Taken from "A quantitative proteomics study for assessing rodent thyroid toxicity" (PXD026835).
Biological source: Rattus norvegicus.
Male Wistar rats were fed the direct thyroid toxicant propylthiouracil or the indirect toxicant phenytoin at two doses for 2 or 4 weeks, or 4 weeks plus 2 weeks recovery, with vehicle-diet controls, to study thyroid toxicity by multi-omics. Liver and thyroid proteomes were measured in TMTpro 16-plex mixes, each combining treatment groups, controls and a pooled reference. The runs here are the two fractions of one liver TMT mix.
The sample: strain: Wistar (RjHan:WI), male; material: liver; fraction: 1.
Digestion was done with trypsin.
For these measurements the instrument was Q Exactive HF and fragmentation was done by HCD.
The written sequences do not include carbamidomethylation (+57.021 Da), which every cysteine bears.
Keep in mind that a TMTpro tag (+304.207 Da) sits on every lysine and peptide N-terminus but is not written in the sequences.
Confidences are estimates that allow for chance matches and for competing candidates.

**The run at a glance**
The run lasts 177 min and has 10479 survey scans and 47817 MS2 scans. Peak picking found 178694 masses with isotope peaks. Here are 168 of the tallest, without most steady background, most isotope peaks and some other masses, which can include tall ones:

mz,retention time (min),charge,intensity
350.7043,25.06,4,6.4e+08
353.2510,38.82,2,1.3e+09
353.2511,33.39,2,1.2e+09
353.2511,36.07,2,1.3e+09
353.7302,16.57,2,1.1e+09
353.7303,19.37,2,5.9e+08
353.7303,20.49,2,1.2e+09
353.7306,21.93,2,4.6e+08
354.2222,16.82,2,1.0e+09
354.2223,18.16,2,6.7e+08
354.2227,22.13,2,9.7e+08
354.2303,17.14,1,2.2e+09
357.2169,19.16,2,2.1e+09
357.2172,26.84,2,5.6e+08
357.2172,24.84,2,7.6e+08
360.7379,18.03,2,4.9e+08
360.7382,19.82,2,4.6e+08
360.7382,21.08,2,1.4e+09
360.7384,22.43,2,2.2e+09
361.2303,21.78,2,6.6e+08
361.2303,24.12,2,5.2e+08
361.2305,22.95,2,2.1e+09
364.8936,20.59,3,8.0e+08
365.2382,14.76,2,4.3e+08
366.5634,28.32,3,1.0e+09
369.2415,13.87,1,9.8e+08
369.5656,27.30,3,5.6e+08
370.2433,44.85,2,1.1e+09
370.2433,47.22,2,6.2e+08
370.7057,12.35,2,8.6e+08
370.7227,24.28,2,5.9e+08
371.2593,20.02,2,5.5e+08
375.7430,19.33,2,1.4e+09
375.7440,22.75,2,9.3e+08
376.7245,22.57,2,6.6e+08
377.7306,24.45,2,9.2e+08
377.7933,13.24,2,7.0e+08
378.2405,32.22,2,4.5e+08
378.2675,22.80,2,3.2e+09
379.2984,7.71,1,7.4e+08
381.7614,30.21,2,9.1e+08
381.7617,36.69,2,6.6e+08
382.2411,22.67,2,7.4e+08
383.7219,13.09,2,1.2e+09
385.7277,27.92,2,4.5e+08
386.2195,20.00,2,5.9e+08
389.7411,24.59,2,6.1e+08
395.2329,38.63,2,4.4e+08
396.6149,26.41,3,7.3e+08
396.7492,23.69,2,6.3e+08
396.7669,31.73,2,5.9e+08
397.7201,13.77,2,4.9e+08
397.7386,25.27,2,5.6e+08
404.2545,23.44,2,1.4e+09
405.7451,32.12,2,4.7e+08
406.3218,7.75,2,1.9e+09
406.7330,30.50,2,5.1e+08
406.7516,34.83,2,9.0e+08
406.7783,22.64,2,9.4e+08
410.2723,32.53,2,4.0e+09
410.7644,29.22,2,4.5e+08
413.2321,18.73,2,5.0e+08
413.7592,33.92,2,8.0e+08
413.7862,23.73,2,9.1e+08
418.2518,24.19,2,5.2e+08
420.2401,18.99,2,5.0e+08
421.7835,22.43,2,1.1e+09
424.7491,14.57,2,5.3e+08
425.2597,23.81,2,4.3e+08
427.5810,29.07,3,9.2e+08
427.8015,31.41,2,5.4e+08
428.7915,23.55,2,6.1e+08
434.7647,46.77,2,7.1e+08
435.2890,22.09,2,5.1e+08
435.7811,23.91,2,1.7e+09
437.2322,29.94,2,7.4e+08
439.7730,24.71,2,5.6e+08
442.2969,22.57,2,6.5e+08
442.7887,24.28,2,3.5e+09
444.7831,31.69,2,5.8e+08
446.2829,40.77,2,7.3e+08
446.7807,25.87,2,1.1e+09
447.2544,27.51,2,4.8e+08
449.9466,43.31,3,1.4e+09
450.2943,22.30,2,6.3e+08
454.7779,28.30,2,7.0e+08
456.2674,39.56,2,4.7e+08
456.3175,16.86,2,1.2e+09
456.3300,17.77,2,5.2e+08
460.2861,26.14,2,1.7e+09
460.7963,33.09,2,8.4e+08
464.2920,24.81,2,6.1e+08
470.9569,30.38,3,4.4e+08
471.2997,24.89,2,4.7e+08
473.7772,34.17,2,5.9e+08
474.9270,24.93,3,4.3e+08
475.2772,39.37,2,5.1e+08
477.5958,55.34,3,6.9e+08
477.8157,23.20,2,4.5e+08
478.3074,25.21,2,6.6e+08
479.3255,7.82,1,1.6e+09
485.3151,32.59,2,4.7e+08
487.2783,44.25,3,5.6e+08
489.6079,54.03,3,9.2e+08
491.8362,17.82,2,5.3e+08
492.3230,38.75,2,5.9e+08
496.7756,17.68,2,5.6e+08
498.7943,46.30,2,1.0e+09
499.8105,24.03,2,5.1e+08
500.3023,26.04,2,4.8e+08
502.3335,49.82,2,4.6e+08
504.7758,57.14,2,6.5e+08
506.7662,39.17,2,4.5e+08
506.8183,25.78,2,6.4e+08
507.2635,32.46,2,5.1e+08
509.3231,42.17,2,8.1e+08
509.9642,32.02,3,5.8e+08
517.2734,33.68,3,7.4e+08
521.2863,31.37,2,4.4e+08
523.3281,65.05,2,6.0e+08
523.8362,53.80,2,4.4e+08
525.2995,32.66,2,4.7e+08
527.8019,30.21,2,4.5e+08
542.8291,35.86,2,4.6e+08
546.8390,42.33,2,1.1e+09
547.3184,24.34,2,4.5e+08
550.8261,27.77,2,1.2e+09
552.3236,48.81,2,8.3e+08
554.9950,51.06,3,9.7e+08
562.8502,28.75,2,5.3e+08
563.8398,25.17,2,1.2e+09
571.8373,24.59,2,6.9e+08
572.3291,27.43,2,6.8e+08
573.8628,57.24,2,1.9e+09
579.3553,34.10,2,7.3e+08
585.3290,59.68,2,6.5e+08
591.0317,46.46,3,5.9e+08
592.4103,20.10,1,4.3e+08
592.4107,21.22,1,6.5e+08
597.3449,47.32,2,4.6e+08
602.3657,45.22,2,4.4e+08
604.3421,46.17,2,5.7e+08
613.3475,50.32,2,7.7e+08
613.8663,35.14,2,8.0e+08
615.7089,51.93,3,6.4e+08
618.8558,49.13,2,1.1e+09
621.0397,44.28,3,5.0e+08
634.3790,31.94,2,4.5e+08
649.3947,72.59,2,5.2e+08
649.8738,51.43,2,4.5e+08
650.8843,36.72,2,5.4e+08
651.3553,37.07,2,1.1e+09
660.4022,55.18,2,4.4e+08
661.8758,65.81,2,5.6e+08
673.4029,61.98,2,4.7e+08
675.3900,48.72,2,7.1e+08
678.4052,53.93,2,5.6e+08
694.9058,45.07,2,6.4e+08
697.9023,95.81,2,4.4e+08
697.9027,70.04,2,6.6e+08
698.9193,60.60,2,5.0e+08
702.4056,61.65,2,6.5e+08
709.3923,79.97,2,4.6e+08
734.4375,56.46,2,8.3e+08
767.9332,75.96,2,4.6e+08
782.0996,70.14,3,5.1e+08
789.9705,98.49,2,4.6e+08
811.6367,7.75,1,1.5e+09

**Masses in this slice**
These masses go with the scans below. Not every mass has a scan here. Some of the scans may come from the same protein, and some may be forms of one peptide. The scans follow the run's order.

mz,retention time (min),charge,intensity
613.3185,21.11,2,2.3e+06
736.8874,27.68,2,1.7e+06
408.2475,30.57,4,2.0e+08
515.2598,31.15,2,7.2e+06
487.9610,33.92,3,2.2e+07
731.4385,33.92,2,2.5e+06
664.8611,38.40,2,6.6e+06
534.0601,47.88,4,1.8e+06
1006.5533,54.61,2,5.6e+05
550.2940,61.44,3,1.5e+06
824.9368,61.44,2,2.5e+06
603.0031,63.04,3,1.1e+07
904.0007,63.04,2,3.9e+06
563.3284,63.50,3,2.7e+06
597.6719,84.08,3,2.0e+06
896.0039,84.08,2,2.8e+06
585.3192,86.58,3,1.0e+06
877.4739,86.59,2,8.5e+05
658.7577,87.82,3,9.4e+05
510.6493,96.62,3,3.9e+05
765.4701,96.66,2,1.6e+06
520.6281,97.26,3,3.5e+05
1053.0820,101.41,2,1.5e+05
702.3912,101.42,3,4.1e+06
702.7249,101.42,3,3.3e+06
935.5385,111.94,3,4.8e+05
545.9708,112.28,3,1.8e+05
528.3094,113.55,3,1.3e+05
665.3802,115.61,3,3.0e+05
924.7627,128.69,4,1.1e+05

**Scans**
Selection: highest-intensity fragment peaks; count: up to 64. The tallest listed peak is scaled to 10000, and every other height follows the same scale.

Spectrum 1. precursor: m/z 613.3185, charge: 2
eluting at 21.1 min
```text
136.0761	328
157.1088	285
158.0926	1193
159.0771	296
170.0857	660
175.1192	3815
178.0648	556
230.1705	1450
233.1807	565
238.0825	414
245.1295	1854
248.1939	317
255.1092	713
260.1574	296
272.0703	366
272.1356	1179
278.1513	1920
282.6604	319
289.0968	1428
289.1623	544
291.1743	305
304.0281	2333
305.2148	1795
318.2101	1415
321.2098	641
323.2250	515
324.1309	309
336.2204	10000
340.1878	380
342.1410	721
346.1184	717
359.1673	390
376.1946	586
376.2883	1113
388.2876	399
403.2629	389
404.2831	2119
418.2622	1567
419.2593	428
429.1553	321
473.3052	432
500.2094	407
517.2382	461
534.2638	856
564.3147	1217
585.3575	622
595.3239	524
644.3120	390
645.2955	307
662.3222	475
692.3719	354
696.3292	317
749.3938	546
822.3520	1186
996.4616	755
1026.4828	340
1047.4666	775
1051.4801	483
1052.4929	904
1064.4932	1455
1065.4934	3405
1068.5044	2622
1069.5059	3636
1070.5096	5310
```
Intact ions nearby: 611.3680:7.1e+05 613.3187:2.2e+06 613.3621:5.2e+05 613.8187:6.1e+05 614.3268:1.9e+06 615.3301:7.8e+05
Fragment ions: y1-H2O 157.1088, y1-NH3 158.0926, y1 175.1192, y2-NH3 272.1356, y2 289.1623, tag ion 305.2148, int CQG 346.1184, y3-NH3 359.1673, y3 376.1946, a1 376.2883, b1 404.2831, y5-NH3 517.2382, y5 534.2638, b2 564.3147, y6-H2O 644.3120, y6-NH3 645.2955, y6 662.3222, b3 692.3719, b4 749.3938, y7 822.3520
Peptide call: VCQGTSNR
P(correct): 99%
Protein: Receptor protein-tyrosine kinase (Egfr, A0ABK0LZB0)

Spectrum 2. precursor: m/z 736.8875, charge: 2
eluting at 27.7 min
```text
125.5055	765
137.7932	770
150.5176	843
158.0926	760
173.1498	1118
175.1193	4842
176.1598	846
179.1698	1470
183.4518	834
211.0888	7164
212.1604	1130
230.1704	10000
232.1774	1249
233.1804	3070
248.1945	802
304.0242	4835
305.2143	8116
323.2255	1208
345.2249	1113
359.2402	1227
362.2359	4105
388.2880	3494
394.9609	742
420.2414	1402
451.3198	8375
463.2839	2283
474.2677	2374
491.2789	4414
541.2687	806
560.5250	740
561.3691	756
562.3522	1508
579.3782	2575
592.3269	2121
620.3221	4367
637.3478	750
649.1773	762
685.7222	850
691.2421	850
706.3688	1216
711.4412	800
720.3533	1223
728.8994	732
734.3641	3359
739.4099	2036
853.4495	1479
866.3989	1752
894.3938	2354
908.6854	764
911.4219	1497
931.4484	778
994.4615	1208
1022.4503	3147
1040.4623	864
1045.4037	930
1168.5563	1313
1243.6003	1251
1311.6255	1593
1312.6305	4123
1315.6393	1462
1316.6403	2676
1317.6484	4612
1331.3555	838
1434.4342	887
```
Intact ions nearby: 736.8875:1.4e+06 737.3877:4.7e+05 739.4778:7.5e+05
Fragment ions: tag ion 305.2143, b1 362.2359, y1 451.3198, a2 463.2839, b2 491.2789, y2-H2O 561.3691, y2-NH3 562.3522, y2 579.3782, a3 592.3269, b3 620.3221, a4 706.3688, b4 734.3641, y3 739.4099, y4 853.4495, a5 866.3989, b5 894.3938, a6 994.4615, b6 1022.4503
Peptide call: GEENCQK
P(correct): 99%
Protein: Receptor protein-tyrosine kinase (Egfr, A0ABK0LZB0)

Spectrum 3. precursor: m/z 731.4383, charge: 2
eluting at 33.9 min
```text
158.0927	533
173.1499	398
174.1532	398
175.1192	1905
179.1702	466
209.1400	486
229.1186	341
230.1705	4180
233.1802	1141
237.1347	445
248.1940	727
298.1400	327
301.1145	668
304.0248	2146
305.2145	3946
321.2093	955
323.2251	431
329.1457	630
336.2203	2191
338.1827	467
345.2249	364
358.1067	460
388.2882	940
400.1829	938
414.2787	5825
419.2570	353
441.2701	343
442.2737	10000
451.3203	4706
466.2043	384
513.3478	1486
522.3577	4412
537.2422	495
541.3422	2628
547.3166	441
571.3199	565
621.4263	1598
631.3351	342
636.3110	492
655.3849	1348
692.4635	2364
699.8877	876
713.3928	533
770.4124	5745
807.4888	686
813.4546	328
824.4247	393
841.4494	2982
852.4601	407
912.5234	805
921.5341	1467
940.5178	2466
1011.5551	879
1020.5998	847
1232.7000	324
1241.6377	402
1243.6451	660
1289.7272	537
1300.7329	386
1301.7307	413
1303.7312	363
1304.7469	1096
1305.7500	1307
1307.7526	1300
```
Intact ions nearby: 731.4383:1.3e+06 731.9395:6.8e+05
Fragment ions: int NDA 301.1145, tag ion 305.2145, int VND 329.1457, int VNDA 400.1829, a1 414.2787, b1 442.2737, y1 451.3203, a2 513.3478, y2 522.3577, b2 541.3422, y3 621.4263, b3 655.3849, y4 692.4635, b4 770.4124, y5 807.4888, a5 813.4546, b5-NH3 824.4247, b5 841.4494, a6 912.5234, y6 921.5341, b6 940.5178, b7 1011.5551, y7 1020.5998
Peptide call: HVNDAVAK
P(correct): 99%
Protein: Succinate-semialdehyde dehydrogenase, mitochondrial (Aldh5a1, P51650)

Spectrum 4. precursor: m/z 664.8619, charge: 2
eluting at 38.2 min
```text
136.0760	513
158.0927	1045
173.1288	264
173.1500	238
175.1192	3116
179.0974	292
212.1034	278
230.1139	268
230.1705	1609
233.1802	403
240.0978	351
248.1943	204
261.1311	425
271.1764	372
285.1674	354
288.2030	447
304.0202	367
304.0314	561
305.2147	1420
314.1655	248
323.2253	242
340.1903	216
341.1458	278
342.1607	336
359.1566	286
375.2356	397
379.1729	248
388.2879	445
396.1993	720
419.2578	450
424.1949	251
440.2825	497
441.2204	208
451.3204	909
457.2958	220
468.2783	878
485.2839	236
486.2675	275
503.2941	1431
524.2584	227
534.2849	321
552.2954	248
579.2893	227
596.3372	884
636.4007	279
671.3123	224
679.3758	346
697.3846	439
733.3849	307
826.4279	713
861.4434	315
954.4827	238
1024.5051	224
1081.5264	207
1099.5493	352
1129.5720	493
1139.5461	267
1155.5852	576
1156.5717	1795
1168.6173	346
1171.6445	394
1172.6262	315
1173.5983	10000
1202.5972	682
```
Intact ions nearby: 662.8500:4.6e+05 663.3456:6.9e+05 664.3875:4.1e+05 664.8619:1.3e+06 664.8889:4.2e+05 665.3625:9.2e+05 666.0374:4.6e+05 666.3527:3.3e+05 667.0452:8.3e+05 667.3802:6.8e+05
Fragment ions: immonium Y 136.0760, y1-NH3 158.0927, y1 175.1192, y2-NH3 271.1764, y2 288.2030, tag ion 305.2147, int QTE-H2O 341.1458, int QTE 359.1566, y3 375.2356, a1 440.2825, b1 468.2783, y4-H2O 485.2839, y4-NH3 486.2675, y4 503.2941, b2 596.3372, b3-H2O 679.3758, b3 697.3846, y6 733.3849, b4 826.4279, y7 861.4434, b5 954.4827
Peptide call: YQTEQSLR
P(correct): 99%

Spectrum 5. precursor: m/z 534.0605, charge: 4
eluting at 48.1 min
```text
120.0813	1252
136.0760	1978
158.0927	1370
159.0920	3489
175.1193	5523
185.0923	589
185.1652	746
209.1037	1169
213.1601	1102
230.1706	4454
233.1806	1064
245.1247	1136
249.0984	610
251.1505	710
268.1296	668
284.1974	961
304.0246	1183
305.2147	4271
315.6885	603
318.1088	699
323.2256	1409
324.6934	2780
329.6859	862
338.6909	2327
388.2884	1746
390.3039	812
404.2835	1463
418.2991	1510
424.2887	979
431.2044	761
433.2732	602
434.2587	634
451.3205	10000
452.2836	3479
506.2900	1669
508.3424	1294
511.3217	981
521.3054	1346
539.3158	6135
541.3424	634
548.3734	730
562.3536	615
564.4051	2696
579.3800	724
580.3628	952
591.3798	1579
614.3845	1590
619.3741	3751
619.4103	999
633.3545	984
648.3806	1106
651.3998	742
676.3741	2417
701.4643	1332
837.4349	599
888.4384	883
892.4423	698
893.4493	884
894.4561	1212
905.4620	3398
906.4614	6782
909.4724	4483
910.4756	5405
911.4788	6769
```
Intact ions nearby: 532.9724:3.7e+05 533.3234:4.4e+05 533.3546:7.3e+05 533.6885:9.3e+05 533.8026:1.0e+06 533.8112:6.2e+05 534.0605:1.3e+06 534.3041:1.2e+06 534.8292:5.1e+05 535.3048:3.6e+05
Fragment ions: immonium F 120.0813, tag ion 305.2147, b3-H2O²⁺ 329.6859, b3²⁺ 338.6909, a1 424.2887, y1 451.3205, b1 452.2836, a2 511.3217, b2-H2O 521.3054, b2 539.3158, y2 564.4051, a3 648.3806, b3 676.3741, y3 701.4643
Peptide call: FSHITPSTQQHLK via the M+1 peak
P(correct): 99%
Protein: Bax inhibitor 1 (Tmbim6, P55062)

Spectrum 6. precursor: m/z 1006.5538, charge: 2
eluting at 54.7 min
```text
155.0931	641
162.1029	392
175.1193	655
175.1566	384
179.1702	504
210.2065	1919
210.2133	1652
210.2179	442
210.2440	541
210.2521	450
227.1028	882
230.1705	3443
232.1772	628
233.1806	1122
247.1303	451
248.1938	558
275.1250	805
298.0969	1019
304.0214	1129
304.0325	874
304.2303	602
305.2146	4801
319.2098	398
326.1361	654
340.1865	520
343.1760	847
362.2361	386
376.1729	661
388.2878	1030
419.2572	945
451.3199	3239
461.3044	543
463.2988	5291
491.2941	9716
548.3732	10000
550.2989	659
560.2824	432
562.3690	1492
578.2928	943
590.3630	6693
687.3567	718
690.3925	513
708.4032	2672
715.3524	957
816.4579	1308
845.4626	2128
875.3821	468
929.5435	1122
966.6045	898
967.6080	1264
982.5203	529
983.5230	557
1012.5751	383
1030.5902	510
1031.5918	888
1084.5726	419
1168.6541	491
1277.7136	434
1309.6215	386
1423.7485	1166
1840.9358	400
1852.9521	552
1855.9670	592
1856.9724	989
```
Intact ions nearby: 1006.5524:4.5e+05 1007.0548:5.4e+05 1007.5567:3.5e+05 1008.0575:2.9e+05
Fragment ions: int PE 227.1028, int HH-CO 247.1303, int HH 275.1250, int HC 298.0969, tag ion 305.2146, int PEI 340.1865, int THH 376.1729, y1 451.3199, a1 463.2988, b1 491.2941, y2 548.3732, a2 562.3690, int PEITH 578.2928, b2 590.3630, y3-H2O 690.3925, y3 708.4032, int PEITHH 715.3524, b4 816.4579, y4 845.4626, b5 929.5435, y5 982.5203, y5 iso1 983.5230, b6-H2O 1012.5751, b6 1030.5902
Peptide call: WVPEITHHCPK
P(correct): 99%
Protein: Cell division control protein 42 homolog (Cdc42, Q8CFN2)

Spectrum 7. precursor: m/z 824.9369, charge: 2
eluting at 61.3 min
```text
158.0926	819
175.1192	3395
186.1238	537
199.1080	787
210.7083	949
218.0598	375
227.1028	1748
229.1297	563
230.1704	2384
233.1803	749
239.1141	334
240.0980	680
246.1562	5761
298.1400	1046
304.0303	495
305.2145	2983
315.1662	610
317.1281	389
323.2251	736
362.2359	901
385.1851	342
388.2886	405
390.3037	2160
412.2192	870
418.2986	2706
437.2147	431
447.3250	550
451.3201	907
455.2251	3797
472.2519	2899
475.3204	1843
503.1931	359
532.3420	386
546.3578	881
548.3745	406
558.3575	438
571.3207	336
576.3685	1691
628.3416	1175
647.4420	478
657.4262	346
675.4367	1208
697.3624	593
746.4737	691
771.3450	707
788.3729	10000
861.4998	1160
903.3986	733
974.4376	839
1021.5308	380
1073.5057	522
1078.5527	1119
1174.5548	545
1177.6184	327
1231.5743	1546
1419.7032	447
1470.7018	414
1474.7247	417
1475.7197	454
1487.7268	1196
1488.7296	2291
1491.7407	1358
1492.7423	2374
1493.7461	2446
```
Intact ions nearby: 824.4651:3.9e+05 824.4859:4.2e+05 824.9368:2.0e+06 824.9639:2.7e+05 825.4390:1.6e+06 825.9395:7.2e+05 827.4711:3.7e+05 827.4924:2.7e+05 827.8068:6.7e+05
Fragment ions: y1-NH3 158.0926, y1 175.1192, int PE-CO 199.1080, int CG 218.0598, int PE 227.1028, y2-NH3 229.1297, y2 246.1562, int PEA 298.1400, tag ion 305.2145, int CGV 317.1281, a1 390.3037, b1 418.2986, a2 447.3250, y4-NH3 455.2251, y4 472.2519, b2 475.3204, a3 548.3745, b3-H2O 558.3575, y5 571.3207, b3 576.3685, y6 628.3416, a4 647.4420, b4-H2O 657.4262, b4 675.4367, b5 746.4737, y7-NH3 771.3450, y7 788.3729, b6 861.4998, y8 903.3986, y9 974.4376, b7 1021.5308, y10 1073.5057, b8 1078.5527, y11 1174.5548, b9 1177.6184, y12 1231.5743
Peptide call: LGTVADCGVPEAR
P(correct): 99%
Protein: Succinate-semialdehyde dehydrogenase, mitochondrial (Aldh5a1, P51650)

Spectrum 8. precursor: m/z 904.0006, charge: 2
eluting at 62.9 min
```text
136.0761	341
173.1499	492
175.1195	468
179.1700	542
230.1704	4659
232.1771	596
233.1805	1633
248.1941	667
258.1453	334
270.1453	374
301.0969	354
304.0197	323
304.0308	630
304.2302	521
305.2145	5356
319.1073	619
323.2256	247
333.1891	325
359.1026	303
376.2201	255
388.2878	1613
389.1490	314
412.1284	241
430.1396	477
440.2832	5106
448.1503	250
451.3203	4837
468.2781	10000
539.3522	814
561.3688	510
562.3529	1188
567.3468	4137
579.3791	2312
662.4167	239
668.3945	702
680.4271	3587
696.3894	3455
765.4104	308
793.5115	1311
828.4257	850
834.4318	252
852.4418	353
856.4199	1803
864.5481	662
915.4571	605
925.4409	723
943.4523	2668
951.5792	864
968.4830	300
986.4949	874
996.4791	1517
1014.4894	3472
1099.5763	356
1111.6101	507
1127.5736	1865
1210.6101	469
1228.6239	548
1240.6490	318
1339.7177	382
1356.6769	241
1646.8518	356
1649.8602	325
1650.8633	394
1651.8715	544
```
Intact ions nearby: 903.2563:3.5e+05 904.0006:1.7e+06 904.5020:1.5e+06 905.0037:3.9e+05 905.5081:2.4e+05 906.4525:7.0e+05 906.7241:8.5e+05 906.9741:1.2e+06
Fragment ions: immonium Y 136.0761, int CSA-H2O 301.0969, tag ion 305.2145, int CSA 319.1073, int VEC 389.1490, a1 440.2832, int ECSA 448.1503, y1 451.3203, b1 468.2781, a2 539.3522, y2-H2O 561.3688, y2-NH3 562.3529, b2 567.3468, y2 579.3791, y3-H2O 662.4167, a3 668.3945, y3 680.4271, b3 696.3894, y4 793.5115, a4 828.4257, b4 856.4199, y5 864.5481, a5 915.4571, b5-H2O 925.4409, b5 943.4523, y6 951.5792, a6 986.4949, b6-H2O 996.4791, b6 1014.4894, a7 1099.5763, y7 1111.6101, b7 1127.5736, b8-H2O 1210.6101, b8 1228.6239, y8 1240.6490, y9 1339.7177, b9 1356.6769
Peptide call: YVECSALTQK
P(correct): 99%
Protein: Cell division control protein 42 homolog (Cdc42, Q8CFN2) (or a close relative)

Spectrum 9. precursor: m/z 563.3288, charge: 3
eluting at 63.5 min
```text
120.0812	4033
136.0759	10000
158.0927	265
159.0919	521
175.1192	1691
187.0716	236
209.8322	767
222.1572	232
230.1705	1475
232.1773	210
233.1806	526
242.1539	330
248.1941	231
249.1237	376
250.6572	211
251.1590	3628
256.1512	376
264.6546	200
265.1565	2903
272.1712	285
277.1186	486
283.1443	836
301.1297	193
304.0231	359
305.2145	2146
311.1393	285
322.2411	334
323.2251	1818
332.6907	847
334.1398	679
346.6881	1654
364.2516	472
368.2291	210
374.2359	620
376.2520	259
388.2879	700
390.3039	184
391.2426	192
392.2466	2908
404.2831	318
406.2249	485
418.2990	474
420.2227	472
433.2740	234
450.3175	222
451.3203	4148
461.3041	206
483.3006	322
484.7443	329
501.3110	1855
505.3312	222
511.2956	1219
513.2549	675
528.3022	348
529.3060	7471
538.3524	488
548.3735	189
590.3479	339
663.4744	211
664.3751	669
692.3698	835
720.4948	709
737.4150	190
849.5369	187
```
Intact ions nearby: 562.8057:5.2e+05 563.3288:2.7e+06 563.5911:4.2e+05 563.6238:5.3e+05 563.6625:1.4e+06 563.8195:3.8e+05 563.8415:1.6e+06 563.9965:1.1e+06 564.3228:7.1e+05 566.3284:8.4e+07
Fragment ions: immonium F 120.0812, immonium Y 136.0759, int EG 187.0716, int FE-CO 249.1237, b2-H2O²⁺ 256.1512, b2²⁺ 265.1565, int FE 277.1186, int YF-CO 283.1443, int HY 301.1297, tag ion 305.2145, int YF 311.1393, int FEG 334.1398, b3²⁺ 346.6881, a1 364.2516, b1 392.2466, b4²⁺ 420.2227, y1 451.3203, b5²⁺ 484.7443, a2 501.3110, b2-H2O 511.2956, b6²⁺ 513.2549, b2 529.3060, y3 663.4744, a3 664.3751, b3 692.3698, y4 720.4948, y5 849.5369
Peptide call: SHYFEGVLK
P(correct): 99%
Protein: 5'-AMP-activated protein kinase subunit gamma-1 (Prkag1, P80385)

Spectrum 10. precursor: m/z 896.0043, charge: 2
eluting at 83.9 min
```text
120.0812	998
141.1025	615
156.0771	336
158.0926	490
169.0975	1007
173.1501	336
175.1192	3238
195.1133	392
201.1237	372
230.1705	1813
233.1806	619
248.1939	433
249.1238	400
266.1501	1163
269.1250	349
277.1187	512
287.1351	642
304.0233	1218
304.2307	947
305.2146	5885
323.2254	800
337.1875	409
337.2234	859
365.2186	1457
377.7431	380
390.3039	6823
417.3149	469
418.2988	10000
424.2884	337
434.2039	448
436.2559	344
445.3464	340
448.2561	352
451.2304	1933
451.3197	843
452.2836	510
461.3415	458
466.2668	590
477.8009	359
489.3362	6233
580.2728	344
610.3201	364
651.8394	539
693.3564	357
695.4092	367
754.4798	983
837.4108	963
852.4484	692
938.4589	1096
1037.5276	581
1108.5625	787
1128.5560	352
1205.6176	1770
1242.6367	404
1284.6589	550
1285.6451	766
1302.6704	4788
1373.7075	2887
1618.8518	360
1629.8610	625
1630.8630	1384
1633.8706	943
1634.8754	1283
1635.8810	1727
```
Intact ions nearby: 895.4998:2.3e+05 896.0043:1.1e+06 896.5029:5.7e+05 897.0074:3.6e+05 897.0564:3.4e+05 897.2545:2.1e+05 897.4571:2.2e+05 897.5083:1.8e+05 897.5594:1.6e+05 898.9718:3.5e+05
Fragment ions: immonium F 120.0812, int AP-CO 141.1025, y1-NH3 158.0926, int AP 169.0975, y1 175.1192, int PP 195.1133, int VT 201.1237, int EF-CO 249.1238, int APP 266.1501, int EF 277.1187, y2-NH3 287.1351, tag ion 305.2146, int APPA 337.1875, int PPAV 365.2186, a1 390.3039, b1 418.2988, y3-NH3 434.2039, y3 451.2304, a2 461.3415, int PPAVT 466.2668, b2 489.3362, y4 580.2728, y12²⁺ 651.8394, y5 693.3564, b5 754.4798, y7 837.4108, y8 938.4589, y9 1037.5276, y10 1108.5625, y11 1205.6176, y12-H2O 1284.6589, y12-NH3 1285.6451, y12 1302.6704, y13 1373.7075
Peptide call: IAPPAVTGSLEFER
P(correct): 99%
Protein: Microsomal glutathione S-transferase 2 (Mgst2, A6JV75)

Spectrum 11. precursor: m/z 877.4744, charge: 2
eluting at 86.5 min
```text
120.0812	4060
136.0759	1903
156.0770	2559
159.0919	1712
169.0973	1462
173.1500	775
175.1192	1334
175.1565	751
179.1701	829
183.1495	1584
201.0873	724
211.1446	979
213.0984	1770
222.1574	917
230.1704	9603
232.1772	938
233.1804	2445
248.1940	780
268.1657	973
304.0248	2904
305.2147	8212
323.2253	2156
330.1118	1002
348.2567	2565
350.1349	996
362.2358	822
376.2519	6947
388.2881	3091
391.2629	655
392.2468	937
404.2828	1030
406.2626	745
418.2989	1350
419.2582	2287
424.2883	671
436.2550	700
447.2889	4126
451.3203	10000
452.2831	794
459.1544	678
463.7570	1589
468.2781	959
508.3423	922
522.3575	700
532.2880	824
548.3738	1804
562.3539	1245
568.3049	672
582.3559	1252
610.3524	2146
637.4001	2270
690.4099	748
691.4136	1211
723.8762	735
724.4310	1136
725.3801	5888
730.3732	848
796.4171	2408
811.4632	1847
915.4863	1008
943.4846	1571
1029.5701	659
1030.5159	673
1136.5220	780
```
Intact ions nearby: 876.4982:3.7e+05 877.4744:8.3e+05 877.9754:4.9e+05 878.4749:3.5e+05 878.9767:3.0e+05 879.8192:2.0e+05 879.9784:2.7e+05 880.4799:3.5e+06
Fragment ions: immonium F 120.0812, immonium Y 136.0759, immonium W 159.0919, tag ion 305.2147, a1 348.2567, int AYD 350.1349, b1 376.2519, b2 447.2889, y1 451.3203, a3 582.3559, b3 610.3524, y2 637.4001, y3 724.4310, b4 725.3801, b5 796.4171, y4 811.4632, a6 915.4863, b6 943.4846, y6 1029.5701, b7 1030.5159
Peptide call: AAYDAFSSWK
P(correct): 99%
Protein: Succinate-semialdehyde dehydrogenase, mitochondrial (Aldh5a1, P51650)

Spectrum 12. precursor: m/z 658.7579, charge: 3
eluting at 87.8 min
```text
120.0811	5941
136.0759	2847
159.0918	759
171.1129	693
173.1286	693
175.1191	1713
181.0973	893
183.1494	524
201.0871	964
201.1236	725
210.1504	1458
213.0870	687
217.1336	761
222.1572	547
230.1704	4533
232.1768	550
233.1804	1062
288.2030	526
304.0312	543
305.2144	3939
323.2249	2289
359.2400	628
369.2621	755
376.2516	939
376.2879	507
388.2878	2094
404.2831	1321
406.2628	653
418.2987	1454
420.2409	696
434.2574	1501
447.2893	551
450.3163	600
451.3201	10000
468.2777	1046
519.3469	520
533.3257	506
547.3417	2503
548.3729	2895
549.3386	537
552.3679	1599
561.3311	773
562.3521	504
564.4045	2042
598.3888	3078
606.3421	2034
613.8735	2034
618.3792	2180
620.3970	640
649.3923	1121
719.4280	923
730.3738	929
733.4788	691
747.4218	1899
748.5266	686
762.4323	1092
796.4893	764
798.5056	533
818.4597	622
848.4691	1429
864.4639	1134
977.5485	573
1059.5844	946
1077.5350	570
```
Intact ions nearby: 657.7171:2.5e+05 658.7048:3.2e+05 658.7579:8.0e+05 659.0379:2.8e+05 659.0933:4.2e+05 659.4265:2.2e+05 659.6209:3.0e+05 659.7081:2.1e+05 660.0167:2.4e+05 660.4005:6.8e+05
Fragment ions: immonium F 120.0811, tag ion 305.2144, b1²⁺ 369.2621, y1 451.3201, y2 564.4045, b5²⁺ 613.8735, b6²⁺ 649.3923, y4 748.5266
Peptide call: KINFDALLK
P(correct): 99%
Protein: Bax inhibitor 1 (Tmbim6, P55062)

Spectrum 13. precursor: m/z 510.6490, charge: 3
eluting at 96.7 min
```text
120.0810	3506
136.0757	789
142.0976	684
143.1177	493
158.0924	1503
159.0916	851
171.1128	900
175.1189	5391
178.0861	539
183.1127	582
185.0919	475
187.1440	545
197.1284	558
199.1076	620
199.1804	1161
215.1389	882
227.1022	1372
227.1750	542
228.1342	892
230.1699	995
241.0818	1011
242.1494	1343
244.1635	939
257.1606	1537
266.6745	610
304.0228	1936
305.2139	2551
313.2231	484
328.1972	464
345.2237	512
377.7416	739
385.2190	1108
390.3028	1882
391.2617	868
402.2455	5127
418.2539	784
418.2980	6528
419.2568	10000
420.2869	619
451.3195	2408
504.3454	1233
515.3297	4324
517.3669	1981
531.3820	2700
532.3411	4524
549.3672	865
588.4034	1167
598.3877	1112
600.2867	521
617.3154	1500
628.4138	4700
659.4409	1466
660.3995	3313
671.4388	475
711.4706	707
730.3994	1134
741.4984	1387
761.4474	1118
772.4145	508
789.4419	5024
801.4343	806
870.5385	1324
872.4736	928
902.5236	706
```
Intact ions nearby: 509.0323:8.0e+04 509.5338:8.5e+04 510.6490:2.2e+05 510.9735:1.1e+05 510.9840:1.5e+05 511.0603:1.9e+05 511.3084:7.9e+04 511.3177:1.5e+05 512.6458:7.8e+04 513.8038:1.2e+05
Fragment ions: int IG-CO 143.1177, y1-NH3 158.0924, int IG 171.1128, y1 175.1189, int IL-CO 199.1804, int IL 227.1750, int GAV 228.1342, int LQ 242.1494, y2-NH3 257.1606, tag ion 305.2139, y3-NH3 328.1972, y3 345.2237, y4-NH3 385.2190, a1 391.2617, y4 402.2455, b1 419.2568, a2 504.3454, y5 515.3297, b2 532.3411, y6 628.4138, b3 660.3995, y7 741.4984, a4 761.4474, b4-NH3 772.4145, b4 789.4419, y8 870.5385, b5 902.5236
Peptide call: NLQEILIGAVR
P(correct): 99%
Protein: Receptor protein-tyrosine kinase (Egfr, A0ABK0LZB0)

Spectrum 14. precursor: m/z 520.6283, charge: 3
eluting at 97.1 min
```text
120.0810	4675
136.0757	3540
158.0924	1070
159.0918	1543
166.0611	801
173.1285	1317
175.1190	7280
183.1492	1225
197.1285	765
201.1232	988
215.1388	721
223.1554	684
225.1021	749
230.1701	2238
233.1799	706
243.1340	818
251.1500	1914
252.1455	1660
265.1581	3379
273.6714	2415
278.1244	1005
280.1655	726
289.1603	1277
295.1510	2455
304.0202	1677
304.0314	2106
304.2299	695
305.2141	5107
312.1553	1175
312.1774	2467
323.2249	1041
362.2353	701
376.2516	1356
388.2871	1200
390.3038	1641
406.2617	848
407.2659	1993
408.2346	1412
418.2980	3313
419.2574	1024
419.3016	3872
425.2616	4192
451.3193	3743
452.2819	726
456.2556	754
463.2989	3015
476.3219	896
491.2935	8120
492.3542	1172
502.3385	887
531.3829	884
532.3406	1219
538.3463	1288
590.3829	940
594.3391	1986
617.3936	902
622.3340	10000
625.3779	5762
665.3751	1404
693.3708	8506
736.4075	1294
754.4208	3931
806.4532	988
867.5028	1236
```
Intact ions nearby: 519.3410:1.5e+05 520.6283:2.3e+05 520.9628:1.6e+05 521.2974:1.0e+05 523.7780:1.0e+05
Fragment ions: y1-NH3 158.0924, immonium W 159.0918, int SI-CO 173.1285, y1 175.1190, int SI 201.1232, int LE-CO 215.1388, int LH-CO 223.1554, int LE 243.1340, int LH 251.1500, y2-NH3 295.1510, tag ion 305.2141, y2 312.1774, y3-NH3 408.2346, y3 425.2616, a1 463.2989, b1 491.2935, y4 538.3463, a2 594.3391, b2 622.3340, y5 625.3779, a3 665.3751, b3 693.3708, y6-H2O 736.4075, y6 754.4208, b4 806.4532, y7 867.5028
Peptide call: WMALESILHR
P(correct): 99%
Protein: Receptor protein-tyrosine kinase (Egfr, A0ABK0LZB0)

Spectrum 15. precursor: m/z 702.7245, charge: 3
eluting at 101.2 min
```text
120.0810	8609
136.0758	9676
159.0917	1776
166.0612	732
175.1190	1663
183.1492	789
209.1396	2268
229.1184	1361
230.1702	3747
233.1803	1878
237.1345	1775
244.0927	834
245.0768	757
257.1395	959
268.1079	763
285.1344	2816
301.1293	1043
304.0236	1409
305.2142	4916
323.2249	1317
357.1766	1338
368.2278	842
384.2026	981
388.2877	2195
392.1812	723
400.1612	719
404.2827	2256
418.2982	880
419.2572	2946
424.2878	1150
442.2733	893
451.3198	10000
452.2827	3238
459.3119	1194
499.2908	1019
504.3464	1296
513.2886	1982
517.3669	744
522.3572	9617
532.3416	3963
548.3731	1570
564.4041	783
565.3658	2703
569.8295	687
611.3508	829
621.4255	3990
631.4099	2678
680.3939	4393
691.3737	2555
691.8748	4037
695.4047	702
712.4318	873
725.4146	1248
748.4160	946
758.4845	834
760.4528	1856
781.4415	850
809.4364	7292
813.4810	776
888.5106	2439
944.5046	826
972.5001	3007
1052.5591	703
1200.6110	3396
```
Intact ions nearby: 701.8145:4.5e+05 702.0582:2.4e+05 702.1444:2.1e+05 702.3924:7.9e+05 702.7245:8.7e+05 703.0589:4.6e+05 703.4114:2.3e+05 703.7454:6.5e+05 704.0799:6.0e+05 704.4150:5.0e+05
Fragment ions: immonium F 120.0810, immonium Y 136.0758, int HV-CO 209.1396, int LD 229.1184, int HV 237.1345, int DE 245.0768, int FH-CO 257.1395, int FH 285.1344, tag ion 305.2142, int FHV 384.2026, int YLD 392.1812, int DFH 400.1612, a1 424.2878, y1 451.3198, b1 452.2827, y2-H2O 504.3464, y2 522.3572, b2 565.3658, y3 621.4255, b3 680.3939, y4 758.4845, a4 781.4415, b4 809.4364, a5 944.5046, b5 972.5001, b7 1200.6110
Peptide call: FLDEYLDFHVAK via the M+1 peak
P(correct): 99%
Protein: Microsomal glutathione S-transferase 2 (Mgst2, A6JV75)

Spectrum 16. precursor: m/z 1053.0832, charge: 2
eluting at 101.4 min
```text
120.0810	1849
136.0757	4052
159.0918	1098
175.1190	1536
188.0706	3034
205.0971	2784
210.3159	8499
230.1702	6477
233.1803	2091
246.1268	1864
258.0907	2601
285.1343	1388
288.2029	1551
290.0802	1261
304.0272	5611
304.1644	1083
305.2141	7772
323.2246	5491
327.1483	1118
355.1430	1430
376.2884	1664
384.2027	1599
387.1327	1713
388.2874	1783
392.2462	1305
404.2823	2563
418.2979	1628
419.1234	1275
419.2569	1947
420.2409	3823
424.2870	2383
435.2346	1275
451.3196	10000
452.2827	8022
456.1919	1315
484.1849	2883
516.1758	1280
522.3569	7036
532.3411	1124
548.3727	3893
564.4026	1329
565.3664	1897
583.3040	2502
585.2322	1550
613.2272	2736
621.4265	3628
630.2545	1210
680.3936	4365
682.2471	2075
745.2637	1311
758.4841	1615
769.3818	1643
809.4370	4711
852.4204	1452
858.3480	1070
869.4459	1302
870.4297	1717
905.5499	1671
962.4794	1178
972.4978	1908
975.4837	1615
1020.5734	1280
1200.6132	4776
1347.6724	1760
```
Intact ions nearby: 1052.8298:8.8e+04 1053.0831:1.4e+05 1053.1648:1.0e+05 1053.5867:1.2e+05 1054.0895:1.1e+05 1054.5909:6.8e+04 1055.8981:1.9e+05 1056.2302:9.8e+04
Fragment ions: immonium F 120.0810, immonium Y 136.0757, tag ion 305.2141, int FHV 384.2027, a1 424.2870, y1 451.3196, b1 452.2827, y2 522.3569, b2 565.3664, y3 621.4265, b3 680.3936, y4 758.4841, b4 809.4370, y5 905.5499, b5 972.4978, y6 1020.5734, b7 1200.6132, b8 1347.6724
Peptide call: FLDEYLDFHVAK
P(correct): 99%
Protein: Microsomal glutathione S-transferase 2 (Mgst2, A6JV75)

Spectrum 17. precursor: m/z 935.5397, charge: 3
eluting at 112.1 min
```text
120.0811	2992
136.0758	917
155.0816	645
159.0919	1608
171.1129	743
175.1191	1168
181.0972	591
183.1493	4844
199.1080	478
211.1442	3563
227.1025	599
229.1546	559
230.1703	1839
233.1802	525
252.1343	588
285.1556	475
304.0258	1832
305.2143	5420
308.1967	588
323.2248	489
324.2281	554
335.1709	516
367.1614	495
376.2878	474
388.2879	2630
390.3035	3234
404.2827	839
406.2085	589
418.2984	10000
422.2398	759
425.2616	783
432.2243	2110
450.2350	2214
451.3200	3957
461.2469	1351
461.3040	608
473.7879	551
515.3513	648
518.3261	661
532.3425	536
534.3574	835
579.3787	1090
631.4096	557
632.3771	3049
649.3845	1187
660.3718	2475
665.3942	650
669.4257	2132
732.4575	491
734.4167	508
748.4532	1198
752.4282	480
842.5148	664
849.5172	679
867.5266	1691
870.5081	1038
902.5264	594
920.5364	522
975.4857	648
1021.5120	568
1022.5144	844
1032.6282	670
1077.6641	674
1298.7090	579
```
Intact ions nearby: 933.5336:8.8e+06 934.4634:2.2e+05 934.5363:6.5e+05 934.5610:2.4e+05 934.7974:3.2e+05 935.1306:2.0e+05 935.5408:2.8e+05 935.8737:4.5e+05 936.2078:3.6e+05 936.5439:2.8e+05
Fragment ions: immonium F 120.0811, int PPG 252.1343, tag ion 305.2143, int PLP 308.1967, int LPI 324.2281, a1 390.3035, b1 418.2984, int IFGN 432.2243, int PPGPT 450.2350, y1 451.3200, b2 515.3513, b4 669.4257, b6-H2O 849.5172, b6 867.5266, b8 1077.6641
Peptide call: LPPGPTPLPIFGNFLQIDMK via the M+1 peak
P(correct): 65%
Alternatives: LPPGPTPLPIFGN(deam)FLQIDMK 10%
Protein: Cytochrome P450 2C12, female-specific (Cyp2c12, P11510), if the peptide is right

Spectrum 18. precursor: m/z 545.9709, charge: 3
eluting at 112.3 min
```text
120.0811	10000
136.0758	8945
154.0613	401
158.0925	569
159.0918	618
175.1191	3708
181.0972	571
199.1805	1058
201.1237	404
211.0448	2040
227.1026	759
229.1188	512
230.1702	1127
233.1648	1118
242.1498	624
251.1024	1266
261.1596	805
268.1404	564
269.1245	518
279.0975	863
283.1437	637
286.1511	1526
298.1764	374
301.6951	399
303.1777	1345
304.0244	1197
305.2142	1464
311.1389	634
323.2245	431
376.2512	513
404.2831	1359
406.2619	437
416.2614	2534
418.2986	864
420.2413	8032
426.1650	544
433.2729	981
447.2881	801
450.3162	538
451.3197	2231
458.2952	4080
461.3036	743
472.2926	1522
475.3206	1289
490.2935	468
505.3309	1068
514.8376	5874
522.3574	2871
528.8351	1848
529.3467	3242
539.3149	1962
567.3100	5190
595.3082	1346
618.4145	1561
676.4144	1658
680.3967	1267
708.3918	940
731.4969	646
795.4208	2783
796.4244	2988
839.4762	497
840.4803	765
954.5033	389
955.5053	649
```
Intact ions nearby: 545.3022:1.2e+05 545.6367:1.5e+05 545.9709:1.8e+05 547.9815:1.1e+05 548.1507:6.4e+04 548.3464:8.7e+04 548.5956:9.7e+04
Fragment ions: immonium F 120.0811, immonium Y 136.0758, y1-NH3 158.0925, y1 175.1191, int ID-CO 201.1237, int ID 229.1188, int FI-CO 233.1648, int IQ 242.1498, int DY-CO 251.1024, int FI 261.1596, int DY 279.0975, int YF-CO 283.1437, y2-NH3 286.1511, y2 303.1777, tag ion 305.2142, int YF 311.1389, y3 416.2614, b1 420.2413, int DYF 426.1650, y4 529.3467, a2 539.3149, b2 567.3100, y5 676.4144, b3 680.3967, b4 795.4208, b4 iso1 796.4244, y6 839.4762, y6 iso1 840.4803, y7 954.5033, y7 iso1 955.5053
Peptide call: DFIDYFLIQR via the M+2 peak
P(correct): 99%
Protein: Cytochrome P450 2C12, female-specific (Cyp2c12, P11510)

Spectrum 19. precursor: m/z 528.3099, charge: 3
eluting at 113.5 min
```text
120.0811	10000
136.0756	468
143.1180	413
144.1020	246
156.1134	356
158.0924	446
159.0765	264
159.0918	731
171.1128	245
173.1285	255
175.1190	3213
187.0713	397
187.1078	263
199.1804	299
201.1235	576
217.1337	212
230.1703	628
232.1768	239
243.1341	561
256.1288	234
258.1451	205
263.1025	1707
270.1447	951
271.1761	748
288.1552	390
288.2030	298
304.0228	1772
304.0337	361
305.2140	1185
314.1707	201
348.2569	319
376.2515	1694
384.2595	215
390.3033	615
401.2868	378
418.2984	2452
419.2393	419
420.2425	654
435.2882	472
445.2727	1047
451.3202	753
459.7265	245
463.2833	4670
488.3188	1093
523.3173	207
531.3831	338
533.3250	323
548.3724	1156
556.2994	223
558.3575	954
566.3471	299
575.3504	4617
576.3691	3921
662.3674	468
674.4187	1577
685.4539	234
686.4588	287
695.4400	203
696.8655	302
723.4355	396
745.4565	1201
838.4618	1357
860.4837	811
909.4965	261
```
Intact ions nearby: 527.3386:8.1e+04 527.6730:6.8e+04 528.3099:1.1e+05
Fragment ions: immonium F 120.0811, int AV-CO 143.1180, y1-NH3 158.0924, int DA-CO 159.0765, int AV 171.1128, int SL-CO 173.1285, y1 175.1190, int DA 187.0713, int VS 187.1078, int SL 201.1235, int AVS 258.1451, int FD 263.1025, int SSL-H2O 270.1447, y2-NH3 271.1761, int SSL 288.1552, y2 288.2030, tag ion 305.2140, a1 348.2569, b1 376.2515, y3-NH3 384.2595, y3 401.2868, a2 435.2882, b2-H2O 445.2727, b2 463.2833, y4 488.3188, a3 548.3724, b3-H2O 558.3575, y5 575.3504, b3 576.3691, y6 674.4187, a4 695.4400, b4 723.4355, y7 745.4565, b5 838.4618, y8 860.4837, b6 909.4965
Peptide call: ASLFDAVSSLIR
P(correct): 99%
Protein: 5'-AMP-activated protein kinase subunit gamma-1 (Prkag1, P80385)

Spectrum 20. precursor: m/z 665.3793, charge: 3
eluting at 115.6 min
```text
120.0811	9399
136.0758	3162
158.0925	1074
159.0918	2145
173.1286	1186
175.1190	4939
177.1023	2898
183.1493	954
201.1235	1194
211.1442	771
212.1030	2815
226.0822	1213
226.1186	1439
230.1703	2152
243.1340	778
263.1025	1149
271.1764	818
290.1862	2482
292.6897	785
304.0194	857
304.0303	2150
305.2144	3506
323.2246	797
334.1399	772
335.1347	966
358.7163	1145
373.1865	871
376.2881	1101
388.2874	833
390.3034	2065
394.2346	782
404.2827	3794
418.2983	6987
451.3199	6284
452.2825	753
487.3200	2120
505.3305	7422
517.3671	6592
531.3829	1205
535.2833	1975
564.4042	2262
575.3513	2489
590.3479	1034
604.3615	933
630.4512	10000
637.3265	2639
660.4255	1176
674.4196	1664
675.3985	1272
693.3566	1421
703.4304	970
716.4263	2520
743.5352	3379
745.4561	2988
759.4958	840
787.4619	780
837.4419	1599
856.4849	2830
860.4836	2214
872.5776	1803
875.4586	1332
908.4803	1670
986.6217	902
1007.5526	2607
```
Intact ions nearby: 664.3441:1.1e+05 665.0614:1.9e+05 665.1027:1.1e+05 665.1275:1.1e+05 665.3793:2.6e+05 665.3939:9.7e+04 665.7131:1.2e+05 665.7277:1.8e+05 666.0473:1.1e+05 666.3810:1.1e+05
Compared with scan 19, this peptide measures about 411.21 Da heavier. The peaks in common include scan 19's y1, y5, y6, y7 and y8. Shifted by that mass: that scan's b1 to 787.4619 (b5 here).
Fragment ions: immonium F 120.0811, y1-NH3 158.0925, y1 175.1190, y2-NH3 271.1764, tag ion 305.2144, int FDA 334.1399, a1 390.3034, b1 418.2983, b2-H2O 487.3200, b2 505.3305, y5 575.3513, y6 674.4196, b4 716.4263, y7 745.4561, b5 787.4619, b6-H2O 856.4849, y8 860.4836, y9 1007.5526
Peptide call: ISPNASLFDAVSSLIR
P(correct): 99%
Protein: 5'-AMP-activated protein kinase subunit gamma-1 (Prkag1, P80385)

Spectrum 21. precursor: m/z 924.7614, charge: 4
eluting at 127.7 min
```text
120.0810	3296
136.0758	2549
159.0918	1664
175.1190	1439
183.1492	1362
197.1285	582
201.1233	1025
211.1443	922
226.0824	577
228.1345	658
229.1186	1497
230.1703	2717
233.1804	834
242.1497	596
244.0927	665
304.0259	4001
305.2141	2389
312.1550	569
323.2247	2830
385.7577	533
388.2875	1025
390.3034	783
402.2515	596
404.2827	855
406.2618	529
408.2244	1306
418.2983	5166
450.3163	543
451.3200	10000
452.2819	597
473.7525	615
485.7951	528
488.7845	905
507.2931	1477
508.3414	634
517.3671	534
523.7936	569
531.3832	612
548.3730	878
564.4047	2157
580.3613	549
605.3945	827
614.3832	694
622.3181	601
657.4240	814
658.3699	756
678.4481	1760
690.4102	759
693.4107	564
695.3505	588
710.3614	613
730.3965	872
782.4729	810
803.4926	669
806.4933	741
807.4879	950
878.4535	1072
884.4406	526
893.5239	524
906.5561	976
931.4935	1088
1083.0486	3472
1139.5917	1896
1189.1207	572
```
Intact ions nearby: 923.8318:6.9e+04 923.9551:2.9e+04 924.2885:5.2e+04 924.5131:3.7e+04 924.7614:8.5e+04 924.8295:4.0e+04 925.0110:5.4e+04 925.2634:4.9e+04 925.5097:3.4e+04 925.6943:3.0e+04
Fragment ions: no ion series assigned
Peptide call: unidentified

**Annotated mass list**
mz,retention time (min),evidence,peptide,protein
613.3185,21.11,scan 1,VCQGTSNR,Egfr
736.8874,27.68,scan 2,GEENCQK,Egfr
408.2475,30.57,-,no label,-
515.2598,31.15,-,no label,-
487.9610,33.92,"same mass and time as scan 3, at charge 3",HVNDAVAK,Aldh5a1
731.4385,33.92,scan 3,HVNDAVAK,Aldh5a1
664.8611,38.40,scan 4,YQTEQSLR,-
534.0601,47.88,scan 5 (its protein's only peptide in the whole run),FSHITPSTQQHLK via the M+1 peak,Tmbim6 (rests on one peptide)
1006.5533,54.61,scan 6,WVPEITHHCPK,Cdc42
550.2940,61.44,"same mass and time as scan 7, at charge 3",LGTVADCGVPEAR,Aldh5a1
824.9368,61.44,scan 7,LGTVADCGVPEAR,Aldh5a1
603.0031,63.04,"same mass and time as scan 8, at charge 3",YVECSALTQK,Cdc42 (or a close relative)
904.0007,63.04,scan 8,YVECSALTQK,Cdc42 (or a close relative)
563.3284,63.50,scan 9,SHYFEGVLK,Prkag1
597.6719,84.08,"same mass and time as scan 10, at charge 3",IAPPAVTGSLEFER,Mgst2
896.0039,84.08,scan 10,IAPPAVTGSLEFER,Mgst2
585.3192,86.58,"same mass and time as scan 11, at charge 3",AAYDAFSSWK,Aldh5a1
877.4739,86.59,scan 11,AAYDAFSSWK,Aldh5a1
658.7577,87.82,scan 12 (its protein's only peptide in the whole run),KINFDALLK,Tmbim6 (rests on one peptide)
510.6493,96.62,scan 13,NLQEILIGAVR,Egfr
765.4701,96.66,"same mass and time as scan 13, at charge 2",NLQEILIGAVR,Egfr
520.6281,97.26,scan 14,WMALESILHR,Egfr
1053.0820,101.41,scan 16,FLDEYLDFHVAK,Mgst2
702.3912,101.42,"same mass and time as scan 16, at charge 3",FLDEYLDFHVAK,Mgst2
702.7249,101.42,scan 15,FLDEYLDFHVAK via the M+1 peak,Mgst2
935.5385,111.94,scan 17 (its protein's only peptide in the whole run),LPPGPTPLPIFGNFLQIDMK via the M+1 peak (uncertain),"Cyp2c12, if the peptide is right (rests on one peptide)"
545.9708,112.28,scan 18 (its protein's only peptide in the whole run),DFIDYFLIQR via the M+2 peak,Cyp2c12 (rests on one peptide)
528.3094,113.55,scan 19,ASLFDAVSSLIR,Prkag1
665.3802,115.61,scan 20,ISPNASLFDAVSSLIR,Prkag1
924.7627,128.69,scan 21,no label,-

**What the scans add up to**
- Scans 1, 2, 13 and 14: 4 peptides of Receptor protein-tyrosine kinase (Egfr, A0ABK0LZB0). These scans cover residues 35-42, 144-154, 208-214 and 886-895 of its 1214 residues.
- Scans 3, 7 and 11: 3 peptides of Succinate-semialdehyde dehydrogenase, mitochondrial (Aldh5a1, P51650). These scans cover residues 75-87, 92-101 and 383-390 of its 523 residues.
- Scans 5 and 12: 2 peptides of Bax inhibitor 1 (Tmbim6, P55062). These scans cover residues 7-28 of its 237 residues.
- Scans 6 and 8: 2 peptides of Cell division control protein 42 homolog (Cdc42, Q8CFN2). These scans cover residues 97-107 and 154-163 of its 191 residues. 1 of the peptides could also come from a close relative.
- Scans 9, 19 and 20: 3 peptides of 5'-AMP-activated protein kinase subunit gamma-1 (Prkag1, P80385). These scans cover residues 131-146 and 269-277 of its 330 residues.
- Scans 10, 15 and 16: 2 peptides of Microsomal glutathione S-transferase 2 (Mgst2, A6JV75). These scans cover residues 35-48 and 130-141 of its 147 residues.